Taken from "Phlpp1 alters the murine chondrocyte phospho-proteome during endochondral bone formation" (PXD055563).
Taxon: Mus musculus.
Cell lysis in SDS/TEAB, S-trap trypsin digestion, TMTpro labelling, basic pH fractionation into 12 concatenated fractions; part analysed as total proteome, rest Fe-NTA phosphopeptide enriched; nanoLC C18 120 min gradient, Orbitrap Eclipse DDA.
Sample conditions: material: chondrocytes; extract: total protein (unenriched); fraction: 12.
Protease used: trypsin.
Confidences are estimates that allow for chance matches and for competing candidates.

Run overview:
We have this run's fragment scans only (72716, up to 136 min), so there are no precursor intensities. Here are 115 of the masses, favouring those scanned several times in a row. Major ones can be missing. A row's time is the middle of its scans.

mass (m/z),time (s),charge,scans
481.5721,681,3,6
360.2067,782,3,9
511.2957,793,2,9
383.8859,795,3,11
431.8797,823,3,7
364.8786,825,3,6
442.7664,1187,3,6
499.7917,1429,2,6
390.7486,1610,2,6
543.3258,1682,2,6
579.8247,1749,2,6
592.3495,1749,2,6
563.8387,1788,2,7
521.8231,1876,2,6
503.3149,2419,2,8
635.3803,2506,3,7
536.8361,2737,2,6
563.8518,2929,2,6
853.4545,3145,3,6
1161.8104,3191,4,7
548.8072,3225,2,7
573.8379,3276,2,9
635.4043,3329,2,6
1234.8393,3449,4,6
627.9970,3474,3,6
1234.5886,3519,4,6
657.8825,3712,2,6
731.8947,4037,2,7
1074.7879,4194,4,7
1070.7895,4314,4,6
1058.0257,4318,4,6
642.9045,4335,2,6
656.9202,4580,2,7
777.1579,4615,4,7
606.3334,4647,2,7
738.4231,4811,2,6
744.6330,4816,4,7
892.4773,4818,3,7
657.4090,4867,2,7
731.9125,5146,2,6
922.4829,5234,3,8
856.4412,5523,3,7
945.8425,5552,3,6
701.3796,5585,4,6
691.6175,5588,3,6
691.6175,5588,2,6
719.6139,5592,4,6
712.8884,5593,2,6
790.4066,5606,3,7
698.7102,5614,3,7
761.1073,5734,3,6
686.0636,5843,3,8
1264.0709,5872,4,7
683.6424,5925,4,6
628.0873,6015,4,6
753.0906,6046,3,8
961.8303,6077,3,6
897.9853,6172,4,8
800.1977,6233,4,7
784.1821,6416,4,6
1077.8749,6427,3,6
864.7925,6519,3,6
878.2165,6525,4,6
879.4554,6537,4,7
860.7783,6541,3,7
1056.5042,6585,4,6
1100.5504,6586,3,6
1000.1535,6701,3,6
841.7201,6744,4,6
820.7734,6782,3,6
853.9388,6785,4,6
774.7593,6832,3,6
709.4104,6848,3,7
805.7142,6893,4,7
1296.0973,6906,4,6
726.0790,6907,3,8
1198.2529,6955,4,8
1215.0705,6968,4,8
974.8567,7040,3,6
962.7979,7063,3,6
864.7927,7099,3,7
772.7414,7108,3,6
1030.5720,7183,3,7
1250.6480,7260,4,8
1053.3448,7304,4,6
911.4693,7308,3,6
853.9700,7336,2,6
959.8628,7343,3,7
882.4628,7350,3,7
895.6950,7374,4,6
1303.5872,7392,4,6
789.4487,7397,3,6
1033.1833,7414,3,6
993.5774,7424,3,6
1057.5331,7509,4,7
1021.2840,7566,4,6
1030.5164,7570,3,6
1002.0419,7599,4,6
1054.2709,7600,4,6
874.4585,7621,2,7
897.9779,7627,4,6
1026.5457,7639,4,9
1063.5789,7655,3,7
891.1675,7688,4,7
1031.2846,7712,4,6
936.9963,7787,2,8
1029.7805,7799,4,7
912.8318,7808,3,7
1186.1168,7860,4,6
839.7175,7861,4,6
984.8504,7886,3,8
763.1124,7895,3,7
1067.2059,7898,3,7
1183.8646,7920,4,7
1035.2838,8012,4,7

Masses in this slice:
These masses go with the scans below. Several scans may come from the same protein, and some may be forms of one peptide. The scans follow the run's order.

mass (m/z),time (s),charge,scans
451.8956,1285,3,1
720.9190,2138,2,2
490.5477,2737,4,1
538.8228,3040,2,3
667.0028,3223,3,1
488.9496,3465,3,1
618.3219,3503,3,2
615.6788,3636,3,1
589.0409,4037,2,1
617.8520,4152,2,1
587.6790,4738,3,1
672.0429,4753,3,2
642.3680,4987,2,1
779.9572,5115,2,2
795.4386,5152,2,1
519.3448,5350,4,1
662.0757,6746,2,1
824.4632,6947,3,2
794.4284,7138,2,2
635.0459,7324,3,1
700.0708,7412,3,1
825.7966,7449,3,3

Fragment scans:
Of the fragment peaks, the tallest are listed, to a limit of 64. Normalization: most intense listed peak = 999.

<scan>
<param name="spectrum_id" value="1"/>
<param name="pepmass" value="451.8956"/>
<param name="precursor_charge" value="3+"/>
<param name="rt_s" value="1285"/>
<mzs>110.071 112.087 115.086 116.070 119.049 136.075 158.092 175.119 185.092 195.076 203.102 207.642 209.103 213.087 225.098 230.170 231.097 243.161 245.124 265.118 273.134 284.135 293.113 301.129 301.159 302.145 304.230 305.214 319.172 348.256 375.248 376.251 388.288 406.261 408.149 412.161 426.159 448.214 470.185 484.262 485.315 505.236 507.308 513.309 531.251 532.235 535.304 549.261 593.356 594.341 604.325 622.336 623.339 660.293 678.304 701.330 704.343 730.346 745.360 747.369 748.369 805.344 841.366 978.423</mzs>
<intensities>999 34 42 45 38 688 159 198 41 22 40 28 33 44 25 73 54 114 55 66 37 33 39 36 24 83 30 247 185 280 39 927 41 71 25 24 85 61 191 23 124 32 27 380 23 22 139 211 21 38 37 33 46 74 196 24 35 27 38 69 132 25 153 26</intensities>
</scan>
Annotation:
- 175.119: y1 +R
- 319.172: y3 +GS
- 448.214: y4 +E
- 549.261: y5 +T
- 678.304: y6 +E
- 841.366: y7 +Y
- 978.423: y8 +H
- 376.251: b1 +(+304.21)-A
- 513.309: b2 +H
- 158.092: y1-NH3
- 245.124: y2-NH3
- 301.159: y3-H2O
- 302.145: y3-NH3
- 531.251: y5-H2O
- 532.235: y5-NH3
- 660.293: y6-H2O
- 348.256: a1
- 485.315: a2
- 203.102: int(ET-CO)
- 213.087: int(ET-H2O)
- 231.097: int(ET)
- 265.118: int(YE-CO)
- 273.134: int(HY-CO)
- 293.113: int(YE)
- 301.129: int(HY)
- 110.071: Imm-H
- 112.087: Imm-R-NH3
- 136.075: Imm-Y
- 305.214: intact tag
Likeliest peptide: (+304.21)-AHYETEGSR, firm
Protein: Nuclear factor of activated T cells, cytoplasmic, calcineurin dependent 1 (Nfatc1, B5B2N2) (or a close relative)

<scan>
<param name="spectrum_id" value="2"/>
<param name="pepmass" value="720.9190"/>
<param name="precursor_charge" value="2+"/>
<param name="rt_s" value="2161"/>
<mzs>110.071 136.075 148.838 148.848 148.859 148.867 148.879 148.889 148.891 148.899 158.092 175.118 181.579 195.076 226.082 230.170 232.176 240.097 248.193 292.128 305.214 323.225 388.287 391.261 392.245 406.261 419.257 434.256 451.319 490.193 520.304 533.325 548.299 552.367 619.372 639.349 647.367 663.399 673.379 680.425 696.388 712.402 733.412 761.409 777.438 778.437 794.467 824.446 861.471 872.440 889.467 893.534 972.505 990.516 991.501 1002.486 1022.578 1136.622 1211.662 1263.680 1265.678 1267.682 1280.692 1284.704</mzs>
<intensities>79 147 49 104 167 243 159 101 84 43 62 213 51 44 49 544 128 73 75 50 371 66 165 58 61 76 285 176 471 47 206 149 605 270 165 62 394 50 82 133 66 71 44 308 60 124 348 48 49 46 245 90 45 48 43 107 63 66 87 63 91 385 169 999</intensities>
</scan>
Annotation:
- 451.319: y1 +K(+304.21)
- 552.367: y2 +T
- 680.425: y3 +Q
- 794.467: y4 +N
- 893.534: y5 +V
- 1022.578: y6 +E
- 419.257: b1 +(+304.21)-N
- 548.299: b2 +E
- 647.367: b3 +V
- 761.409: b4 +N
- 889.467: b5 +Q
- 990.516: b6 +T
- 663.399: y3-NH3
- 777.438: y4-NH3
- 872.440: b5-NH3
- 972.505: b6-H2O
- 391.261: a1
- 520.304: a2
- 619.372: a3
- 733.412: a4
- 861.471: a5
- 712.402: precursor-NH3^2
- 305.214: intact tag
Likeliest peptide: (+304.21)-NEVNQTK(+304.21), firm
Protein: tRNA-specific adenosine deaminase 2 (Adat2, Q6P6J0)

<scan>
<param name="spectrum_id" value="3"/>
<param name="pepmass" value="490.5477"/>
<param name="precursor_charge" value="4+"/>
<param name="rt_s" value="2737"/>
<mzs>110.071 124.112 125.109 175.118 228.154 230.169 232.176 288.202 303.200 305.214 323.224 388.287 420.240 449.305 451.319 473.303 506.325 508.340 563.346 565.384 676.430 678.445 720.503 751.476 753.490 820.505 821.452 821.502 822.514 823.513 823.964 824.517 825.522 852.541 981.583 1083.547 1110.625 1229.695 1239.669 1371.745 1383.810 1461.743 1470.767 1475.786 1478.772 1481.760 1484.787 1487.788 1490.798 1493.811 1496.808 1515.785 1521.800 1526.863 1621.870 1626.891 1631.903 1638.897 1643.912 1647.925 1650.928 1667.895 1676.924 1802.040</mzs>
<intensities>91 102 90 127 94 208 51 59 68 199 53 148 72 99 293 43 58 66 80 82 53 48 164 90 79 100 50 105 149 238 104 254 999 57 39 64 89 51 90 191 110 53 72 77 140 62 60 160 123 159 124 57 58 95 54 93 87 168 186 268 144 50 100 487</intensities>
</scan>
Annotation:
- 451.319: y1 +K(+304.21)
- 720.503: y3 +IR
- 420.240: b1 +(+304.21)-D
- 852.541: b2 +K(+304.21)
- 981.583: b3 +E
- 1110.625: b4 +E
- 1239.669: b5 +E
- 305.214: intact tag
Likeliest peptide: (+304.21)-DK(+304.21)EEEIRK(+304.21), good
Protein: Sodium/hydrogen exchanger 1 (Slc9a1, Q61165)

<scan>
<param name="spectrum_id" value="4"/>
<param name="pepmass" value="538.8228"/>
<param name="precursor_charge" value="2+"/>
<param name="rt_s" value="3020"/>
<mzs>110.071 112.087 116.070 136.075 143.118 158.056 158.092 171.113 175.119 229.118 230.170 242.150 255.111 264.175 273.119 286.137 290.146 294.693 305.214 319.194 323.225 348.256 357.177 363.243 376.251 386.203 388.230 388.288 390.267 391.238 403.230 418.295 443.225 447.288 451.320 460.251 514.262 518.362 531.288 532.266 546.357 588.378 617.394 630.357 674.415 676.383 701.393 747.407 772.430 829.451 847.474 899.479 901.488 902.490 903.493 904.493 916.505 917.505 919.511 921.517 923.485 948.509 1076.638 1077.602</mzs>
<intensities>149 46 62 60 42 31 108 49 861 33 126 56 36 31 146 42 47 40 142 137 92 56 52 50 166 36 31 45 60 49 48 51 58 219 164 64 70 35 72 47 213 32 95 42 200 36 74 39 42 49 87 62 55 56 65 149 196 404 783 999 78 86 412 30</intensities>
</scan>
Annotation:
- 175.119: y1 +R
- 290.146: y2 +D
- 403.230: y3 +L
- 460.251: y4 +G
- 531.288: y5 +A
- 630.357: y6 +V
- 701.393: y7 +A
- 376.251: b1 +(+304.21)-A
- 447.288: b2 +A
- 546.357: b3 +V
- 617.394: b4 +A
- 674.415: b5 +G
- 158.092: y1-NH3
- 273.119: y2-NH3
- 386.203: y3-NH3
- 443.225: y4-NH3
- 514.262: y5-NH3
- 348.256: a1
- 518.362: a3
- 1076.638: precursor
- 242.150: int(AVA)
- 357.177: int(AGLD)
- 112.087: Imm-R-NH3
- 305.214: intact tag
Likeliest peptide: (+304.21)-AAVAGLDR, firm
Protein: Trifunctional purine biosynthetic protein adenosine-3 (Gart, Q64737)

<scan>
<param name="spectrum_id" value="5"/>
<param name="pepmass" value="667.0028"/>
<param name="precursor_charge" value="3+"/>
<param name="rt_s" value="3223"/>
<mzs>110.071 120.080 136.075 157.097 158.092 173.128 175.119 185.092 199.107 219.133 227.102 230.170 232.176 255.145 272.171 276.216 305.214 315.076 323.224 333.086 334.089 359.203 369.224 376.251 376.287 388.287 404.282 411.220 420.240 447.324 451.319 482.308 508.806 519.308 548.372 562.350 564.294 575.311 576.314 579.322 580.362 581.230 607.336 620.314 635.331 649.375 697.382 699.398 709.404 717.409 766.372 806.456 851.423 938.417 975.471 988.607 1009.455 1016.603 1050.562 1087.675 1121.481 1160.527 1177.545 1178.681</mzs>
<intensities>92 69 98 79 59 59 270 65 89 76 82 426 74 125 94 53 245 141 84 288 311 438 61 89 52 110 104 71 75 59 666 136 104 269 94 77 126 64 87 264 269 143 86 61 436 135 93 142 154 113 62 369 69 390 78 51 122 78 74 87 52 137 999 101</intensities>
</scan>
Annotation:
- 451.319: y1 +K(+304.21)
- 580.362: y2 +E
- 709.404: y3 +E
- 806.456: y4 +P
- 420.240: b1 +(+304.21)-D
- 564.294: b3 +SG
- 635.331: b4 +A
- 766.372: b5 +M
- 938.417: b7 +GD
- 1009.455: b8 +A
- 562.350: y2-H2O
- 607.336: a4
- 305.214: intact tag
Likeliest peptide: (+304.21)-DSGAMGDAPSPEEK(+304.21), firm
Protein: Tyrosine--tRNA ligase (Yars1, A2A7S7)

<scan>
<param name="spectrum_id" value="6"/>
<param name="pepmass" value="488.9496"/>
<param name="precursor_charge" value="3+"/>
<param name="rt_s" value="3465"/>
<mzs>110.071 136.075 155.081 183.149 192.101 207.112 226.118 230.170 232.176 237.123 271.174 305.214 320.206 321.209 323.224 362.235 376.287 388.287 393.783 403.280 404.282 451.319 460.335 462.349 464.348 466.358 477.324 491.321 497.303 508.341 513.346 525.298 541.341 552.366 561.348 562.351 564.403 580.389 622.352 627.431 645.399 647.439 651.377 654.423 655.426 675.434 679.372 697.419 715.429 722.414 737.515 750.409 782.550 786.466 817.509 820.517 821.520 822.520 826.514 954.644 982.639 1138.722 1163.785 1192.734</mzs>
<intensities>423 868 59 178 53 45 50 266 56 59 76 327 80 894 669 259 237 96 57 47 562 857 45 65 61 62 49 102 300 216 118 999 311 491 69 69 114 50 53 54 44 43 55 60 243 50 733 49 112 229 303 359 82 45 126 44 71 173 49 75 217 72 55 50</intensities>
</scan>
Annotation:
- 451.319: y1 +K(+304.21)
- 552.366: y2 +T
- 715.429: y3 +Y
- 786.466: y4 +A
- 362.235: b1 +(+304.21)-G
- 525.298: b2 +Y
- 622.352: b3 +P
- 679.372: b4 +G
- 750.409: b5 +A
- 697.419: y3-H2O
- 497.303: a2
- 651.377: a4
- 722.414: a5
- 155.081: int(PG)
- 226.118: int(PGA)
- 136.075: Imm-Y
- 305.214: intact tag
Likeliest peptide: (+304.21)-GYPGAYTK(+304.21), firm
Protein: Trifunctional purine biosynthetic protein adenosine-3 (Gart, Q64737)

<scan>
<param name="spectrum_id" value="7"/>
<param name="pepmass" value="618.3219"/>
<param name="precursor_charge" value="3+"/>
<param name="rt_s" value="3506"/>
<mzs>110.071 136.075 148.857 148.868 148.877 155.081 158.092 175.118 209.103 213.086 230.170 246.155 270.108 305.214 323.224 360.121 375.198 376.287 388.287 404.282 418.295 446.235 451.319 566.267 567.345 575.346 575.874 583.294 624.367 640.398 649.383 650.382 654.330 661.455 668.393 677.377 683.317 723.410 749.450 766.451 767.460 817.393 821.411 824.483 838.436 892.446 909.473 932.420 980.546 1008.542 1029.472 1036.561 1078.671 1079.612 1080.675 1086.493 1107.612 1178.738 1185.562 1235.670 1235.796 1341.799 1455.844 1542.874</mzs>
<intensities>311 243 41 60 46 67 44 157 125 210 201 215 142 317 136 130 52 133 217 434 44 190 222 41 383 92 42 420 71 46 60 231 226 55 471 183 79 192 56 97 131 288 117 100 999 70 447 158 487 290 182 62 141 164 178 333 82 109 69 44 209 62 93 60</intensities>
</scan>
Annotation:
- 175.118: y1 +R
- 246.155: y2 +A
- 375.198: y3 +E
- 446.235: y4 +A
- 583.294: y5 +H
- 654.330: y6 +A
- 817.393: y7 +Y
- 932.420: y8 +D
- 1029.472: y9 +P
- 1086.493: y10 +G
- 1185.562: y11 +V
- 404.282: b1 +(+304.21)-V
- 567.345: b2 +Y
- 668.393: b3 +T
- 767.460: b4 +V
- 824.483: b5 +G
- 1036.561: b7 +PD
- 158.092: y1-NH3
- 566.267: y5-NH3
- 650.382: b3-H2O
- 749.450: b4-H2O
- 376.287: a1
- 640.398: a3
- 155.081: int(GP)
- 209.103: int(AH)
- 213.086: int(PD)
- 270.108: int(GPD)
- 110.071: Imm-H
- 136.075: Imm-Y
- 305.214: intact tag
Likeliest peptide: (+304.21)-VYTVGPDYAHAEAR, firm
Protein: Inositol hexakisphosphate and diphosphoinositol-pentakisphosphate kinase 2 (Ppip5k2, Q6ZQB6) (or a close relative)

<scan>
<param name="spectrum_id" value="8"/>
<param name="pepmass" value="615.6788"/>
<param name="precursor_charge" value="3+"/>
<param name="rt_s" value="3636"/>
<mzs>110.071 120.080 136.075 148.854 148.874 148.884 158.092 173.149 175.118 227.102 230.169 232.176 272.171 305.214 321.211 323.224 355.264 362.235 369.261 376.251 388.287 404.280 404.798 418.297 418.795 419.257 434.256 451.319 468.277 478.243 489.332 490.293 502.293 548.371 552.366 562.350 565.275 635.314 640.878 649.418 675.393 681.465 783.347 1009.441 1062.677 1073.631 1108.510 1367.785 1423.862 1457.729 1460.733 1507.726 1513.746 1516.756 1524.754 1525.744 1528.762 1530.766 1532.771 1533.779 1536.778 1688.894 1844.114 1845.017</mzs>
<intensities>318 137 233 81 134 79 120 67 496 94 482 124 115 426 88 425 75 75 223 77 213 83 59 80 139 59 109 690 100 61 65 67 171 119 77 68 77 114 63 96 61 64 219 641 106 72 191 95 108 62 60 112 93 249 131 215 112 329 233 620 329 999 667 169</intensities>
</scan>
Annotation:
- 175.118: y1 +R
- 478.243: y4 +MAT
- 565.275: y5 +S
- 783.347: y7 +MS
- 1009.441: y9 +PE
- 1108.510: y10 +V
- 369.261: b1^2 +(+304.21)-K(+304.21)
- 418.795: b2^2 +V
- 1062.677: b4 +PE
- 640.878: b6^2 +MS
- 1367.785: b7 +S
- 158.092: y1-NH3
- 675.393: b7-H2O^2
- 1845.017: precursor
- 305.214: intact tag
Likeliest peptide: (+304.21)-K(+304.21)VPEMSSMATR, firm
Protein: Inositol hexakisphosphate and diphosphoinositol-pentakisphosphate kinase 2 (Ppip5k2, Q6ZQB6)

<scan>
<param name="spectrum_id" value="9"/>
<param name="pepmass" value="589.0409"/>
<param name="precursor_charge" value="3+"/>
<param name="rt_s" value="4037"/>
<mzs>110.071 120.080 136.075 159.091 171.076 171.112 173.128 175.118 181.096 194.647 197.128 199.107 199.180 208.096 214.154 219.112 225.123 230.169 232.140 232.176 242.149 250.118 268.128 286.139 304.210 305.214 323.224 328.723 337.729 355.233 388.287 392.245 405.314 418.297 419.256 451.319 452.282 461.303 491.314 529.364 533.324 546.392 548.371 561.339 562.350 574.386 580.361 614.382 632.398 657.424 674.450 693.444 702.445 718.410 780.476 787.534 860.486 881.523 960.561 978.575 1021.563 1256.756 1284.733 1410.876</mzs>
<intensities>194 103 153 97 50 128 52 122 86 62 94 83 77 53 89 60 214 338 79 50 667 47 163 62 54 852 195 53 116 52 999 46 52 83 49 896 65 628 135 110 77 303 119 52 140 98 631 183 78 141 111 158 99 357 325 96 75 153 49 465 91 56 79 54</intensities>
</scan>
Annotation:
- 451.319: y1 +K(+304.21)
- 580.361: y2 +E
- 693.444: y3 +I
- 780.476: y4 +S
- 881.523: y5 +T
- 978.575: y6 +P
- 1410.876: y7 +K(+304.21)
- 242.149: b2 +IQ
- 355.233: b3 +L
- 787.534: b4 +K(+304.21)
- 562.350: y2-H2O
- 960.561: y6-H2O
- 225.123: b2-NH3
- 214.154: a2
- 268.128: int(PTS-H2O)
- 286.139: int(PTS)
- 674.450: int(QLK(+304.21))
- 305.214: intact tag
Likeliest peptide: IQLK(+304.21)PTSIEK(+304.21), firm
Protein: Mannose-1-phosphate guanylyltransferase catalytic subunit beta (Gmppb, Q8BTZ7)

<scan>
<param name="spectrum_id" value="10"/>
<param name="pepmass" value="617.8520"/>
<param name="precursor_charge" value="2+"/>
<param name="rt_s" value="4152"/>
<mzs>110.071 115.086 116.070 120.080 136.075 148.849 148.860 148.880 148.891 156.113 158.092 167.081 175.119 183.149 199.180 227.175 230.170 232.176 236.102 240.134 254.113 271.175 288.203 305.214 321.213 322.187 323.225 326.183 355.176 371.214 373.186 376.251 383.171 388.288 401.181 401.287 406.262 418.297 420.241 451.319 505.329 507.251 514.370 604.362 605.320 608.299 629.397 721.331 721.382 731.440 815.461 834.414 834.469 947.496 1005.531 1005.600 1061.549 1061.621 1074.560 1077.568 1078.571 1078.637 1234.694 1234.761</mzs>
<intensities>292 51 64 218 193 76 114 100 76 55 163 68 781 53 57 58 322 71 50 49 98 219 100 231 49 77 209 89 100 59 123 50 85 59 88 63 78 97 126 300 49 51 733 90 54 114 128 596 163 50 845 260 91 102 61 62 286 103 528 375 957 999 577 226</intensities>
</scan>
Annotation:
- 175.119: y1 +R
- 288.203: y2 +L
- 401.287: y3 +I
- 514.370: y4 +I
- 629.397: y5 +D
- 815.461: y7 +GE
- 420.241: b1 +(+304.21)-D
- 721.331: b4 +GED
- 834.414: b5 +I
- 947.496: b6 +I
- 158.092: y1-NH3
- 271.175: y2-NH3
- 371.214: y6-NH3^2
- 1234.694: precursor
- 305.214: intact tag
Likeliest peptide: (+304.21)-DGEDIILR, firm
Protein: Cerebral cavernous malformations protein 2 homolog (Ccm2, Q8K2Y9)

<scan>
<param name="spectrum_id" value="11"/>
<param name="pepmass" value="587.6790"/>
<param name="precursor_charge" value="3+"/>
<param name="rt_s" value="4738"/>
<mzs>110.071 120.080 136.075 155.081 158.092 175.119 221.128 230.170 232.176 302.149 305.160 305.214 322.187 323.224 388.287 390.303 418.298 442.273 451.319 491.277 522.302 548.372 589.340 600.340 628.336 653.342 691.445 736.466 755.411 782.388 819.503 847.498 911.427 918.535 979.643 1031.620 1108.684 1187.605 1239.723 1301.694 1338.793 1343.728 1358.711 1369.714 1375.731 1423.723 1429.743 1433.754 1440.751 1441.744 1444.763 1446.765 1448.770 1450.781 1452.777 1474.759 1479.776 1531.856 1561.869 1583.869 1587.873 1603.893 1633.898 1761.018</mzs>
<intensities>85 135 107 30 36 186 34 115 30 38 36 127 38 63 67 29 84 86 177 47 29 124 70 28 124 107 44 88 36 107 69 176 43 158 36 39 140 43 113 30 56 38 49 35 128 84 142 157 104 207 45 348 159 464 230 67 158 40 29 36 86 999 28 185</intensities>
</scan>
Annotation:
- 175.119: y1 +R
- 322.187: y2 +F
- 522.302: y4 +VT
- 653.342: y5 +M
- 782.388: y6 +E
- 911.427: y7 +E
- 1343.728: y8 +K(+304.21)
- 418.298: b1 +(+304.21)-L
- 979.643: b3 +K(+304.21)E
- 1108.684: b4 +E
- 1239.723: b5 +M
- 1338.793: b6 +V
- 158.092: y1-NH3
- 305.160: y2-NH3
- 390.303: a1
- 1761.018: precursor
- 120.080: Imm-F
- 305.214: intact tag
Likeliest peptide: (+304.21)-LK(+304.21)EEMVTFR, firm
Protein: Sulfate transporter (Slc26a2, Q62273)

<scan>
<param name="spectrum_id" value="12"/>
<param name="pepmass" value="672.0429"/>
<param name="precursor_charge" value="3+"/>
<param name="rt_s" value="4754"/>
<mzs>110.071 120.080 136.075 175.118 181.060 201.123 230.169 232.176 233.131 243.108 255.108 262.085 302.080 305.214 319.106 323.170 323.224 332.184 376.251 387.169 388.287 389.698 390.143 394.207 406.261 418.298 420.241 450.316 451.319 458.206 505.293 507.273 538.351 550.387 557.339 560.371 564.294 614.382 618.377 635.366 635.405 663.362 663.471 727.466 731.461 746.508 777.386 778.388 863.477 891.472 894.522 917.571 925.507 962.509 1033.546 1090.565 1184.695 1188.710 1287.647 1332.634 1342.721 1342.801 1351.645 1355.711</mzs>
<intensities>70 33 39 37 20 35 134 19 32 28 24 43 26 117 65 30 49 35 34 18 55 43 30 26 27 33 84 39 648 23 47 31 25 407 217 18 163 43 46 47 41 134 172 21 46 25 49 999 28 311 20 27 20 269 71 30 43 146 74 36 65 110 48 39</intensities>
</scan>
Annotation:
- 451.319: y1 +K(+304.21)
- 550.387: y2 +V
- 663.471: y3 +L
- 420.241: b1 +(+304.21)-D
- 507.273: b2 +S
- 564.294: b3 +G
- 663.362: b4 +V
- 778.388: b5 +D
- 891.472: b6 +I
- 962.509: b7 +A
- 1033.546: b8 +A
- 1090.565: b9 +G
- 1351.645: b11 +NM(+15.99)
- 746.508: y4-CH4SO
- 917.571: y6-CH4SO
- 1287.647: b11-CH4SO
- 635.366: a4
- 863.477: a6
- 243.108: int(AGN)
- 262.085: int(NM(+15.99))
- 319.106: int(GNM(+15.99))
- 390.143: int(AGNM(+15.99))
- 305.214: intact tag
Likeliest peptide: (+304.21)-DSGVDIAAGNM(+15.99)LVK(+304.21), firm
Protein: Trifunctional purine biosynthetic protein adenosine-3 (Gart, Q64737)

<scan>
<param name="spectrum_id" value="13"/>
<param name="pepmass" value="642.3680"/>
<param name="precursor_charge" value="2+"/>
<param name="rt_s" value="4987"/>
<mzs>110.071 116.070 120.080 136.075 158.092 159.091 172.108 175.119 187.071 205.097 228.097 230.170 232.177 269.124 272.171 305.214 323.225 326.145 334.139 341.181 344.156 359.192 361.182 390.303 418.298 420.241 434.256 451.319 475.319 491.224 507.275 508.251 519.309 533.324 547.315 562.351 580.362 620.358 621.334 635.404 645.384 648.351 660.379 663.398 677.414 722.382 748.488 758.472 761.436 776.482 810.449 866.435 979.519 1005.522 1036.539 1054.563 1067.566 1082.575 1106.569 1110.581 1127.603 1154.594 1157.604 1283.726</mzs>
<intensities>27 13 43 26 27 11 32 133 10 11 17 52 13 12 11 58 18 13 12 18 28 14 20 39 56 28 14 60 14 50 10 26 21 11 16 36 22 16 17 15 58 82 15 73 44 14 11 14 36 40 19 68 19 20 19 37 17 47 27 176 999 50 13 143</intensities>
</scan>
Annotation:
- 175.119: y1 +R
- 361.182: y3 +GE
- 508.251: y4 +F
- 621.334: y5 +I
- 722.382: y6 +T
- 866.435: y8 +GS
- 418.298: b1 +(+304.21)-I
- 475.319: b2 +G
- 562.351: b3 +S
- 663.398: b4 +T
- 776.482: b5 +I
- 158.092: y1-NH3
- 344.156: y3-NH3
- 491.224: y4-NH3
- 645.384: b4-H2O
- 758.472: b5-H2O
- 390.303: a1
- 635.404: a4
- 748.488: a5
- 1283.726: precursor
- 334.139: int(FGE)
- 359.192: int(GSTI)
- 120.080: Imm-F
- 305.214: intact tag
Likeliest peptide: (+304.21)-IGSTIFGER, firm
Protein: Pyridoxal phosphate homeostasis protein (Plpbp, Q9Z2Y8)

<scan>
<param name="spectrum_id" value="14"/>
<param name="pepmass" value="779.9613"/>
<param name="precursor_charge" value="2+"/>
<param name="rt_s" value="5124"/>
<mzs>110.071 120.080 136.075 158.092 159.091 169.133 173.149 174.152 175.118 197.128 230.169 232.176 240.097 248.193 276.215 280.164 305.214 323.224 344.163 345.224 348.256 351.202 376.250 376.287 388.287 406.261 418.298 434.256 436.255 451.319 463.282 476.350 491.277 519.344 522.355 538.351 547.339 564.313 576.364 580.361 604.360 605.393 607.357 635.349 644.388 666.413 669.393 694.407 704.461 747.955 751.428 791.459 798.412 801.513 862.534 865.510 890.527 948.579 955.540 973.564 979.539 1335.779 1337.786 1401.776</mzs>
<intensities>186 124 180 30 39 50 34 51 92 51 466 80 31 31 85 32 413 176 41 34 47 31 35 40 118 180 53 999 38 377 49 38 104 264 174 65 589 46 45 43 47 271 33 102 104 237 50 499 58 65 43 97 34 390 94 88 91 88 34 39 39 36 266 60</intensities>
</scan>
Annotation:
- 451.319: y1 +K(+304.21)
- 522.355: y2 +A
- 669.393: y3 +M(+15.99)
- 865.510: y5 +PV
- 434.256: b1 +(+304.21)-E
- 547.339: b2 +I
- 694.407: b3 +F
- 791.459: b4 +P
- 890.527: b5 +V
- 605.393: y3-CH4SO
- 704.461: y4-CH4SO
- 751.428: y4-NH3
- 801.513: y5-CH4SO
- 948.579: y6-CH4SO
- 973.564: b6-CH4SO
- 406.261: a1
- 519.344: a2
- 666.413: a3
- 862.534: a5
- 747.955: precursor-CH4SO^2
- 169.133: int(PV-CO)
- 197.128: int(PV)
- 344.163: int(PVM(+15.99))
- 120.080: Imm-F
- 305.214: intact tag
Likeliest peptide: (+304.21)-EIFPVM(+15.99)AK(+304.21), firm
Protein: Mannose-1-phosphate guanylyltransferase catalytic subunit beta (Gmppb, Q8BTZ7)

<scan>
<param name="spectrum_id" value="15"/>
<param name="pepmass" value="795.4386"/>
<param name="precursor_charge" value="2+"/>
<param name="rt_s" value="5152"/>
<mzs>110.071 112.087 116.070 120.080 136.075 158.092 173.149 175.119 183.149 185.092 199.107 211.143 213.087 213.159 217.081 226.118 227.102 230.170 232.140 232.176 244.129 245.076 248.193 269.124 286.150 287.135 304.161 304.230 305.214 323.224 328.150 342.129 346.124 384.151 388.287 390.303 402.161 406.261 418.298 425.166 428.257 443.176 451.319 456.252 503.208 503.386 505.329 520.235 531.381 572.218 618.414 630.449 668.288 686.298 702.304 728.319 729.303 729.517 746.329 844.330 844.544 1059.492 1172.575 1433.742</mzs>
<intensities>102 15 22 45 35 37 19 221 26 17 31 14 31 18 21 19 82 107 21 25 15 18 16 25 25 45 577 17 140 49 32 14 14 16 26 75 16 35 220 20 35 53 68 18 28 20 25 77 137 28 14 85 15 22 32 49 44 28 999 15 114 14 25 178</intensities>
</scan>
Annotation:
- 175.119: y1 +R
- 304.161: y2 +E
- 520.235: y4 +TD
- 746.329: y6 +PE
- 1059.492: y9 +VVD
- 1172.575: y10 +L
- 418.298: b1 +(+304.21)-L
- 531.381: b2 +L
- 630.449: b3 +V
- 729.517: b4 +V
- 844.544: b5 +D
- 158.092: y1-NH3
- 286.150: y2-H2O
- 287.135: y2-NH3
- 402.161: y3-NH3
- 503.208: y4-NH3
- 728.319: y6-H2O
- 729.303: y6-NH3
- 844.330: y7-NH3
- 390.303: a1
- 503.386: a2
- 185.092: int(DP-CO)
- 199.107: int(PE-CO)
- 213.087: int(DP)
- 213.159: int(LV)
- 217.081: int(TD)
- 227.102: int(PE)
- 245.076: int(DE)
- 328.150: int(PET)
- 342.129: int(DPE)
- 346.124: int(ETD)
- 443.176: int(DPET)
- 572.218: int(PETDE)
- 112.087: Imm-R-NH3
- 305.214: intact tag
Likeliest peptide: (+304.21)-LLVVDPETDER, firm
Protein: Na(+)/H(+) exchange regulatory cofactor NHE-RF1 (Nherf1, P70441)

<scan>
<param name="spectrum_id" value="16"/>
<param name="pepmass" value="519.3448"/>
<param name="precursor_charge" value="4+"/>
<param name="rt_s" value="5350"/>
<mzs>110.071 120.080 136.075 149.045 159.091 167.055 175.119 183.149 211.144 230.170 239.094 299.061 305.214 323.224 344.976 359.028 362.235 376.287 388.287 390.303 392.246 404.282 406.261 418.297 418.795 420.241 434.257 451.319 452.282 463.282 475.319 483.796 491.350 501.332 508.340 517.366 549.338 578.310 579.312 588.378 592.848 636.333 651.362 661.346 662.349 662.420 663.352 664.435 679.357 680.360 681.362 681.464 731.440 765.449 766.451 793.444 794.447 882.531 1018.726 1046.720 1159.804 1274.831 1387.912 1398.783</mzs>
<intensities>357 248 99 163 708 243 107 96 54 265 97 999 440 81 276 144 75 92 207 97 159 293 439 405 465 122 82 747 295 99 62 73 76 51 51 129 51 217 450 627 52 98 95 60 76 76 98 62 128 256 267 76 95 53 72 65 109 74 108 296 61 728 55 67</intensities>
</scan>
Annotation:
- 451.319: y1 +K(+304.21)
- 588.378: y2 +H
- 404.282: b1 +(+304.21)-V
- 418.795: b2^2 +K(+304.21)
- 1046.720: b4 +PI
- 1159.804: b5 +I
- 1274.831: b6 +D
- 1387.912: b7 +L
- 376.287: a1
- 1018.726: a4
- 110.071: Imm-H
- 305.214: intact tag
Likeliest peptide: (+304.21)-VK(+304.21)PIIDLVHK(+304.21), firm
Protein: Nucleoporin NUP188 (Nup188, Q6ZQH8)

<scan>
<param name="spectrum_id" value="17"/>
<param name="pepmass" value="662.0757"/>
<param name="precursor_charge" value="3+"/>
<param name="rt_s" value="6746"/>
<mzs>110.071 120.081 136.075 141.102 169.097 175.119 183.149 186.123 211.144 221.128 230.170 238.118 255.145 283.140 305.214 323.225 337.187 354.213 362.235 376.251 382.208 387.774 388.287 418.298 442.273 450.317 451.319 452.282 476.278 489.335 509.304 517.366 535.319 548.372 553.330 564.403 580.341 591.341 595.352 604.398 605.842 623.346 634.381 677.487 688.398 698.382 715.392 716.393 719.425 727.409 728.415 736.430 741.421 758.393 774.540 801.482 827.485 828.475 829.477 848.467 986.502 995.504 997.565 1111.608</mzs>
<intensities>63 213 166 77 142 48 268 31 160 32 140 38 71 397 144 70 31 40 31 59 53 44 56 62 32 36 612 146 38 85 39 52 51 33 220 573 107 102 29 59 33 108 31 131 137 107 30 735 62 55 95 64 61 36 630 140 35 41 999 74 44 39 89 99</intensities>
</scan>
Annotation:
- 451.319: y1 +K(+304.21)
- 564.403: y2 +I
- 677.487: y3 +I
- 774.540: y4 +P
- 387.774: y4^2
- 452.282: b1 +(+304.21)-F
- 553.330: b2 +T
- 716.393: b3 +Y
- 829.477: b4 +L
- 997.565: b6 +PA
- 1111.608: b7 +N
- 535.319: b2-H2O
- 698.382: b3-H2O
- 688.398: a3
- 801.482: a4
- 141.102: int(PA-CO)
- 169.097: int(PA)
- 183.149: int(LP-CO)
- 211.144: int(LP)
- 283.140: int(PAN)
- 382.208: int(PANV)
- 120.081: Imm-F
- 136.075: Imm-Y
- 305.214: intact tag
Likeliest peptide: (+304.21)-FTYLPANVPIIK(+304.21), firm
Protein: Nuclear factor of activated T cells, cytoplasmic, calcineurin dependent 1 (Nfatc1, B5B2N2)

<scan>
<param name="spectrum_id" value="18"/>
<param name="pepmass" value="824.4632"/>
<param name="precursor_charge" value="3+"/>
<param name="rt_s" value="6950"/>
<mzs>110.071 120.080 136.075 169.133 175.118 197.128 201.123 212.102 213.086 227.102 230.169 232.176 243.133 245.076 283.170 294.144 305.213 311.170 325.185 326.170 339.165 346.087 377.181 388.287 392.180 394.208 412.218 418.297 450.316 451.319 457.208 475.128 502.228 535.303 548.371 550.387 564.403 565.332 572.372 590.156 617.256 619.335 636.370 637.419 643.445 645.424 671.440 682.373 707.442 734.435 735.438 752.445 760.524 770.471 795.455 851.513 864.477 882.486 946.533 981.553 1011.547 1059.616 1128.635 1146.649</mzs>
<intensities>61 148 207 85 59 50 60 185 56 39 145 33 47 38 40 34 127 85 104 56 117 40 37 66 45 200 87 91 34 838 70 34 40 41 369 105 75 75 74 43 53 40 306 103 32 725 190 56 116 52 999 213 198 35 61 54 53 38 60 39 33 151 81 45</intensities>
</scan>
Annotation:
- 451.319: y1 +K(+304.21)
- 550.387: y2 +V
- 637.419: y3 +S
- 752.445: y4 +D
- 851.513: y5 +V
- 418.297: b1 +(+304.21)-L
- 565.332: b2 +M(+15.99)
- 636.370: b3 +A
- 735.438: b4 +V
- 946.533: b6 +PN
- 1059.616: b7 +L
- 1146.649: b8 +S
- 734.435: y4-H2O
- 572.372: b3-CH4SO
- 671.440: b4-CH4SO
- 1128.635: b8-H2O
- 707.442: a4
- 169.133: int(VP-CO)
- 197.128: int(VP)
- 201.123: int(LS)
- 212.102: int(PN)
- 243.133: int(LE)
- 311.170: int(VPN)
- 325.185: int(PNL)
- 412.218: int(PNLS)
- 305.213: intact tag
Likeliest peptide: (+304.21)-LM(+15.99)AVPNLSMLETVDSVK(+304.21), firm
Protein: Pyridoxal phosphate homeostasis protein (Plpbp, Q9Z2Y8)

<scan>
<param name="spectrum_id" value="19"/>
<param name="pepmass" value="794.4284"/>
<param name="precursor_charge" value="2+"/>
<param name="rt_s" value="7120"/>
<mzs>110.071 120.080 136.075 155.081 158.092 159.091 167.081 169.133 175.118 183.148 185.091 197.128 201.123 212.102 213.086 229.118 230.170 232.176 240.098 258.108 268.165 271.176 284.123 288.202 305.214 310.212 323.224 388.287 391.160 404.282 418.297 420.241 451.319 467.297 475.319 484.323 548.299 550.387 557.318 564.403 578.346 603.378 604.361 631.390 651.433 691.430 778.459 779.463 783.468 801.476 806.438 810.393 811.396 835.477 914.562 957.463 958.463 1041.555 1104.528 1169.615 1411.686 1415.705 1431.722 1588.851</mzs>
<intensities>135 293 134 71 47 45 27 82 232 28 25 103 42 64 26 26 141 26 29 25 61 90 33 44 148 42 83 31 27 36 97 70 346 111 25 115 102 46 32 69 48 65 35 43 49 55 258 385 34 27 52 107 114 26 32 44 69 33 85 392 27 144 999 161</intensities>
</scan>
Annotation:
- 175.118: y1 +R
- 288.202: y2 +L
- 484.323: y4 +PV
- 631.390: y5 +F
- 778.459: y6 +F
- 420.241: b1 +(+304.21)-D
- 548.299: b3 +GA
- 810.393: b5 +FD
- 957.463: b6 +F
- 1104.528: b7 +F
- 158.092: y1-NH3
- 271.176: y2-NH3
- 467.297: y4-NH3
- 310.212: int(PVL)
- 391.160: int(GAFD)
- 120.080: Imm-F
- 305.214: intact tag
Likeliest peptide: (+304.21)-DGAFDFFPVLR, firm
Protein: Sulfate transporter (Slc26a2, Q62273)

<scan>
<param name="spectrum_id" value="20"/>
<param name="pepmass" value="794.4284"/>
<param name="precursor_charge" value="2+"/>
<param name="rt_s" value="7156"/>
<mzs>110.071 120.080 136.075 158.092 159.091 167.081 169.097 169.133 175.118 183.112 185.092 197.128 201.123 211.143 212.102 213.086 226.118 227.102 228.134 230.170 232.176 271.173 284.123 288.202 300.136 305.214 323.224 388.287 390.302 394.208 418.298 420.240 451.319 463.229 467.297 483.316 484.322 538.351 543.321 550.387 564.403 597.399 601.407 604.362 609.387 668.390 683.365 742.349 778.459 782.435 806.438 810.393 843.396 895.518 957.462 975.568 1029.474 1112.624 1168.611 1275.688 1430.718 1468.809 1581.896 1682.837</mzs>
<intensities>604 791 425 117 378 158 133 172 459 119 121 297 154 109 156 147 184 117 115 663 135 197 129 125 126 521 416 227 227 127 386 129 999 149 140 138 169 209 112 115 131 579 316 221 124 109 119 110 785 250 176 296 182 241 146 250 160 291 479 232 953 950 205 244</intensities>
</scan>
The same precursor as scan 19. Recurring here: scan 19's b1, b5, b6, y1, y2, y4 and y6.
Annotation:
- 175.118: y1 +R
- 288.202: y2 +L
- 484.322: y4 +PV
- 778.459: y6 +FF
- 1168.611: y10
- 420.240: b1 +(+304.21)-D
- 810.393: b5
- 957.462: b6 +F
- 158.092: y1-NH3
- 271.173: y2-NH3
- 467.297: y4-NH3
- 120.080: Imm-F
- 305.214: intact tag
Likeliest peptide: (+304.21)-DGAFDFFPVLR, firm
Protein: Sulfate transporter (Slc26a2, Q62273)

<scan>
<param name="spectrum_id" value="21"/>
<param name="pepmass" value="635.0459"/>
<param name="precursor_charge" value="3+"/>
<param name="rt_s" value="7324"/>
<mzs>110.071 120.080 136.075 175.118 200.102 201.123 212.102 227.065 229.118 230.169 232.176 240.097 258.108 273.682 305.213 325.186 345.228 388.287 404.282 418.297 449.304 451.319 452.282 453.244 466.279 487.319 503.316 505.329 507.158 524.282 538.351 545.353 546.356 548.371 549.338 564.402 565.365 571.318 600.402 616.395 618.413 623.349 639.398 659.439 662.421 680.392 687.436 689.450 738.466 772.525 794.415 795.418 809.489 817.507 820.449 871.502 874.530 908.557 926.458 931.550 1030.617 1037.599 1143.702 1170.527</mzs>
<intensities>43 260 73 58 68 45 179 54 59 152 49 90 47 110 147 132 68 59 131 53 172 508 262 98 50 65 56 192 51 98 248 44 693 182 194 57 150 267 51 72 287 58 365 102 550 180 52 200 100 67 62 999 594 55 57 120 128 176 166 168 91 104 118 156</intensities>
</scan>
Annotation:
- 451.319: y1 +K(+304.21)
- 538.351: y2 +S
- 639.398: y3 +T
- 738.466: y4 +V
- 549.338: b2 +(+304.21)-ML
- 662.421: b3 +L
- 809.489: b4 +F
- 908.557: b5 +V
- 1037.599: b6 +E
- 120.080: Imm-F
- 305.213: intact tag
Likeliest peptide: (+304.21)-MLLFVEQVTSK(+304.21), firm
Protein: La ribonucleoprotein 4 (Larp4, A0A2R8W6Y5)

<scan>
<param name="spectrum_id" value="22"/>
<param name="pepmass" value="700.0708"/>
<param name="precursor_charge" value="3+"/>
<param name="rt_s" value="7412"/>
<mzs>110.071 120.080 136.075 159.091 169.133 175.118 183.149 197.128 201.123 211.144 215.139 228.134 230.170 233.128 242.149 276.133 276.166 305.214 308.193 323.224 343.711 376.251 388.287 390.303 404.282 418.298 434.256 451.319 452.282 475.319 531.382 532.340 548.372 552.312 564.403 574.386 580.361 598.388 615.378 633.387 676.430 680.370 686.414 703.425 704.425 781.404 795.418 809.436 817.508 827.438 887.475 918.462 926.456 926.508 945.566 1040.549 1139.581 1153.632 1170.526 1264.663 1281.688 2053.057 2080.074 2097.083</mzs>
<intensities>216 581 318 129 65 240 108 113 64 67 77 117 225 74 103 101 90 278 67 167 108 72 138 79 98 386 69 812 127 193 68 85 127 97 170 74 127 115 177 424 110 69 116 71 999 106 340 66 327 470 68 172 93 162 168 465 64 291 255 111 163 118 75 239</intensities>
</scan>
Annotation:
- 175.118: y1 +R
- 276.166: y2 +T
- 552.312: y4 +YL
- 680.370: y5 +Q
- 827.438: y6 +F
- 926.508: y7 +V
- 1040.549: y8 +N
- 1153.632: y9 +L
- 1281.688: y10 +Q
- 418.298: b1 +(+304.21)-I
- 475.319: b2 +G
- 532.340: b3 +G
- 633.387: b4 +T
- 704.425: b5 +A
- 817.508: b6 +I
- 945.566: b7 +Q
- 809.436: y6-H2O
- 1264.663: y10-NH3
- 615.378: b4-H2O
- 686.414: b5-H2O
- 390.303: a1
- 676.430: a5
- 197.128: int(LT-H2O)
- 215.139: int(LT)
- 228.134: int(LN)
- 242.149: int(IQ)
- 276.133: int(FQ)
- 120.080: Imm-F
- 136.075: Imm-Y
- 305.214: intact tag
Likeliest peptide: (+304.21)-IGGTAIQLNVFQYLTR, firm
Protein: Nucleoporin NUP188 (Nup188, Q6ZQH8)

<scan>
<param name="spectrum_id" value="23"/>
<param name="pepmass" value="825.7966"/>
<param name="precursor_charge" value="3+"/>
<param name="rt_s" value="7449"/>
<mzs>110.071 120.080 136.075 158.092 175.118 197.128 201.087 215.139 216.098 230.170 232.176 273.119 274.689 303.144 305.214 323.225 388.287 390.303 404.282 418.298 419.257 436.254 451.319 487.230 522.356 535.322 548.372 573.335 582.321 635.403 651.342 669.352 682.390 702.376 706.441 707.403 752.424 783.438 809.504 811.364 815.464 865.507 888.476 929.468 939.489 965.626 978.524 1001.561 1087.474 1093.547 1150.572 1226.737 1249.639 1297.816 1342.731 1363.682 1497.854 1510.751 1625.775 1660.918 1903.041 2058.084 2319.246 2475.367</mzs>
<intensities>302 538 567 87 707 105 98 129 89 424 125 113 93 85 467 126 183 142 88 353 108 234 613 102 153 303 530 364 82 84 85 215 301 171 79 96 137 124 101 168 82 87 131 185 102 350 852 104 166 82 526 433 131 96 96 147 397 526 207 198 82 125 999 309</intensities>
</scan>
Annotation:
- 175.118: y1 +R
- 573.335: y5
- 702.376: y6 +E
- 815.464: y7 +I
- 978.524: y8 +Y
- 1093.547: y9 +D
- 1150.572: y10 +G
- 1249.639: y11 +V
- 1363.682: y12 +N
- 1510.751: y13 +F
- 1625.775: y14 +D
- 2058.084: y15 +K(+304.21)
- 418.298: b1 +(+304.21)-L
- 965.626: b3 +K(+304.21)D
- 1226.737: b5 +FN
- 1497.854: b8 +VGD
- 1660.918: b9 +Y
- 1903.041: b11 +IE
- 158.092: y1-NH3
- 273.119: y2-NH3
- 390.303: a1
- 2475.367: precursor
- 201.087: int(EA)
- 120.080: Imm-F
- 136.075: Imm-Y
- 305.214: intact tag
Likeliest peptide: (+304.21)-LK(+304.21)DFNVGDYIEAVLDR, firm
Protein: Glycogen phosphorylase, brain form (Pygb, Q8CI94)

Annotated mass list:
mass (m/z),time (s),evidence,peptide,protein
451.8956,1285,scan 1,(+304.21)-AHYETEGSR,Nfatc1 (or a close relative)
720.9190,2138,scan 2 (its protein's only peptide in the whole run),(+304.21)-NEVNQTK(+304.21),Adat2 (rests on one peptide)
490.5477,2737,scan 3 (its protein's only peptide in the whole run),(+304.21)-DK(+304.21)EEEIRK(+304.21),Slc9a1 (rests on one peptide)
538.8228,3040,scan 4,(+304.21)-AAVAGLDR,Gart
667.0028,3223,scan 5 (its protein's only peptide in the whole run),(+304.21)-DSGAMGDAPSPEEK(+304.21),Yars1 (rests on one peptide)
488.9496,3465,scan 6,(+304.21)-GYPGAYTK(+304.21),Gart
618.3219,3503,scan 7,(+304.21)-VYTVGPDYAHAEAR,Ppip5k2 (or a close relative)
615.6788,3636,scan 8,(+304.21)-K(+304.21)VPEMSSMATR,Ppip5k2
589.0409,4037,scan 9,IQLK(+304.21)PTSIEK(+304.21),Gmppb
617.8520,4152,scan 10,(+304.21)-DGEDIILR,Ccm2
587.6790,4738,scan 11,(+304.21)-LK(+304.21)EEMVTFR,Slc26a2
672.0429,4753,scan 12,(+304.21)-DSGVDIAAGNM(+15.99)LVK(+304.21),Gart
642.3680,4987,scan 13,(+304.21)-IGSTIFGER,Plpbp
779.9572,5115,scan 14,(+304.21)-EIFPVM(+15.99)AK(+304.21),Gmppb
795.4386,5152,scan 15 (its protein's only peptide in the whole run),(+304.21)-LLVVDPETDER,Nherf1 (rests on one peptide)
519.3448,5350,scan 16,(+304.21)-VK(+304.21)PIIDLVHK(+304.21),Nup188
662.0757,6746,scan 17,(+304.21)-FTYLPANVPIIK(+304.21),Nfatc1
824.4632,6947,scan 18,(+304.21)-LM(+15.99)AVPNLSMLETVDSVK(+304.21),Plpbp
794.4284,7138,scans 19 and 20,(+304.21)-DGAFDFFPVLR,Slc26a2
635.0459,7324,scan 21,(+304.21)-MLLFVEQVTSK(+304.21),Larp4
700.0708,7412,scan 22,(+304.21)-IGGTAIQLNVFQYLTR,Nup188
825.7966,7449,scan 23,(+304.21)-LK(+304.21)DFNVGDYIEAVLDR,Pygb

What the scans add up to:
- Scans 1 and 17: 2 peptides of Nuclear factor of activated T cells, cytoplasmic, calcineurin dependent 1 (Nfatc1, B5B2N2). These scans cover residues 441-449 and 692-703 of its 939 residues. 1 of the peptides could also come from a close relative.
- Scans 4, 6 and 12: 3 peptides of Trifunctional purine biosynthetic protein adenosine-3 (Gart, Q64737). These scans cover residues 343-350, 439-452 and 845-852 of its 1010 residues.
- Scans 7 and 8: 2 peptides of Inositol hexakisphosphate and diphosphoinositol-pentakisphosphate kinase 2 (Ppip5k2, Q6ZQB6). These scans cover residues 255-268 and 1046-1056 of its 1129 residues. 1 of the peptides could also come from a close relative.
- Scans 9 and 14: 2 peptides of Mannose-1-phosphate guanylyltransferase catalytic subunit beta (Gmppb, Q8BTZ7). These scans cover residues 186-203 of its 360 residues.
- Scans 11, 19 and 20: 2 peptides of Sulfate transporter (Slc26a2, Q62273). These scans cover residues 87-97 and 621-629 of its 739 residues.
- Scans 13 and 18: 2 peptides of Pyridoxal phosphate homeostasis protein (Plpbp, Q9Z2Y8). These scans cover residues 105-121 and 242-250 of its 274 residues.
- Scans 16 and 22: 2 peptides of Nucleoporin NUP188 (Nup188, Q6ZQH8). These scans cover residues 345-360 and 565-574 of its 1759 residues.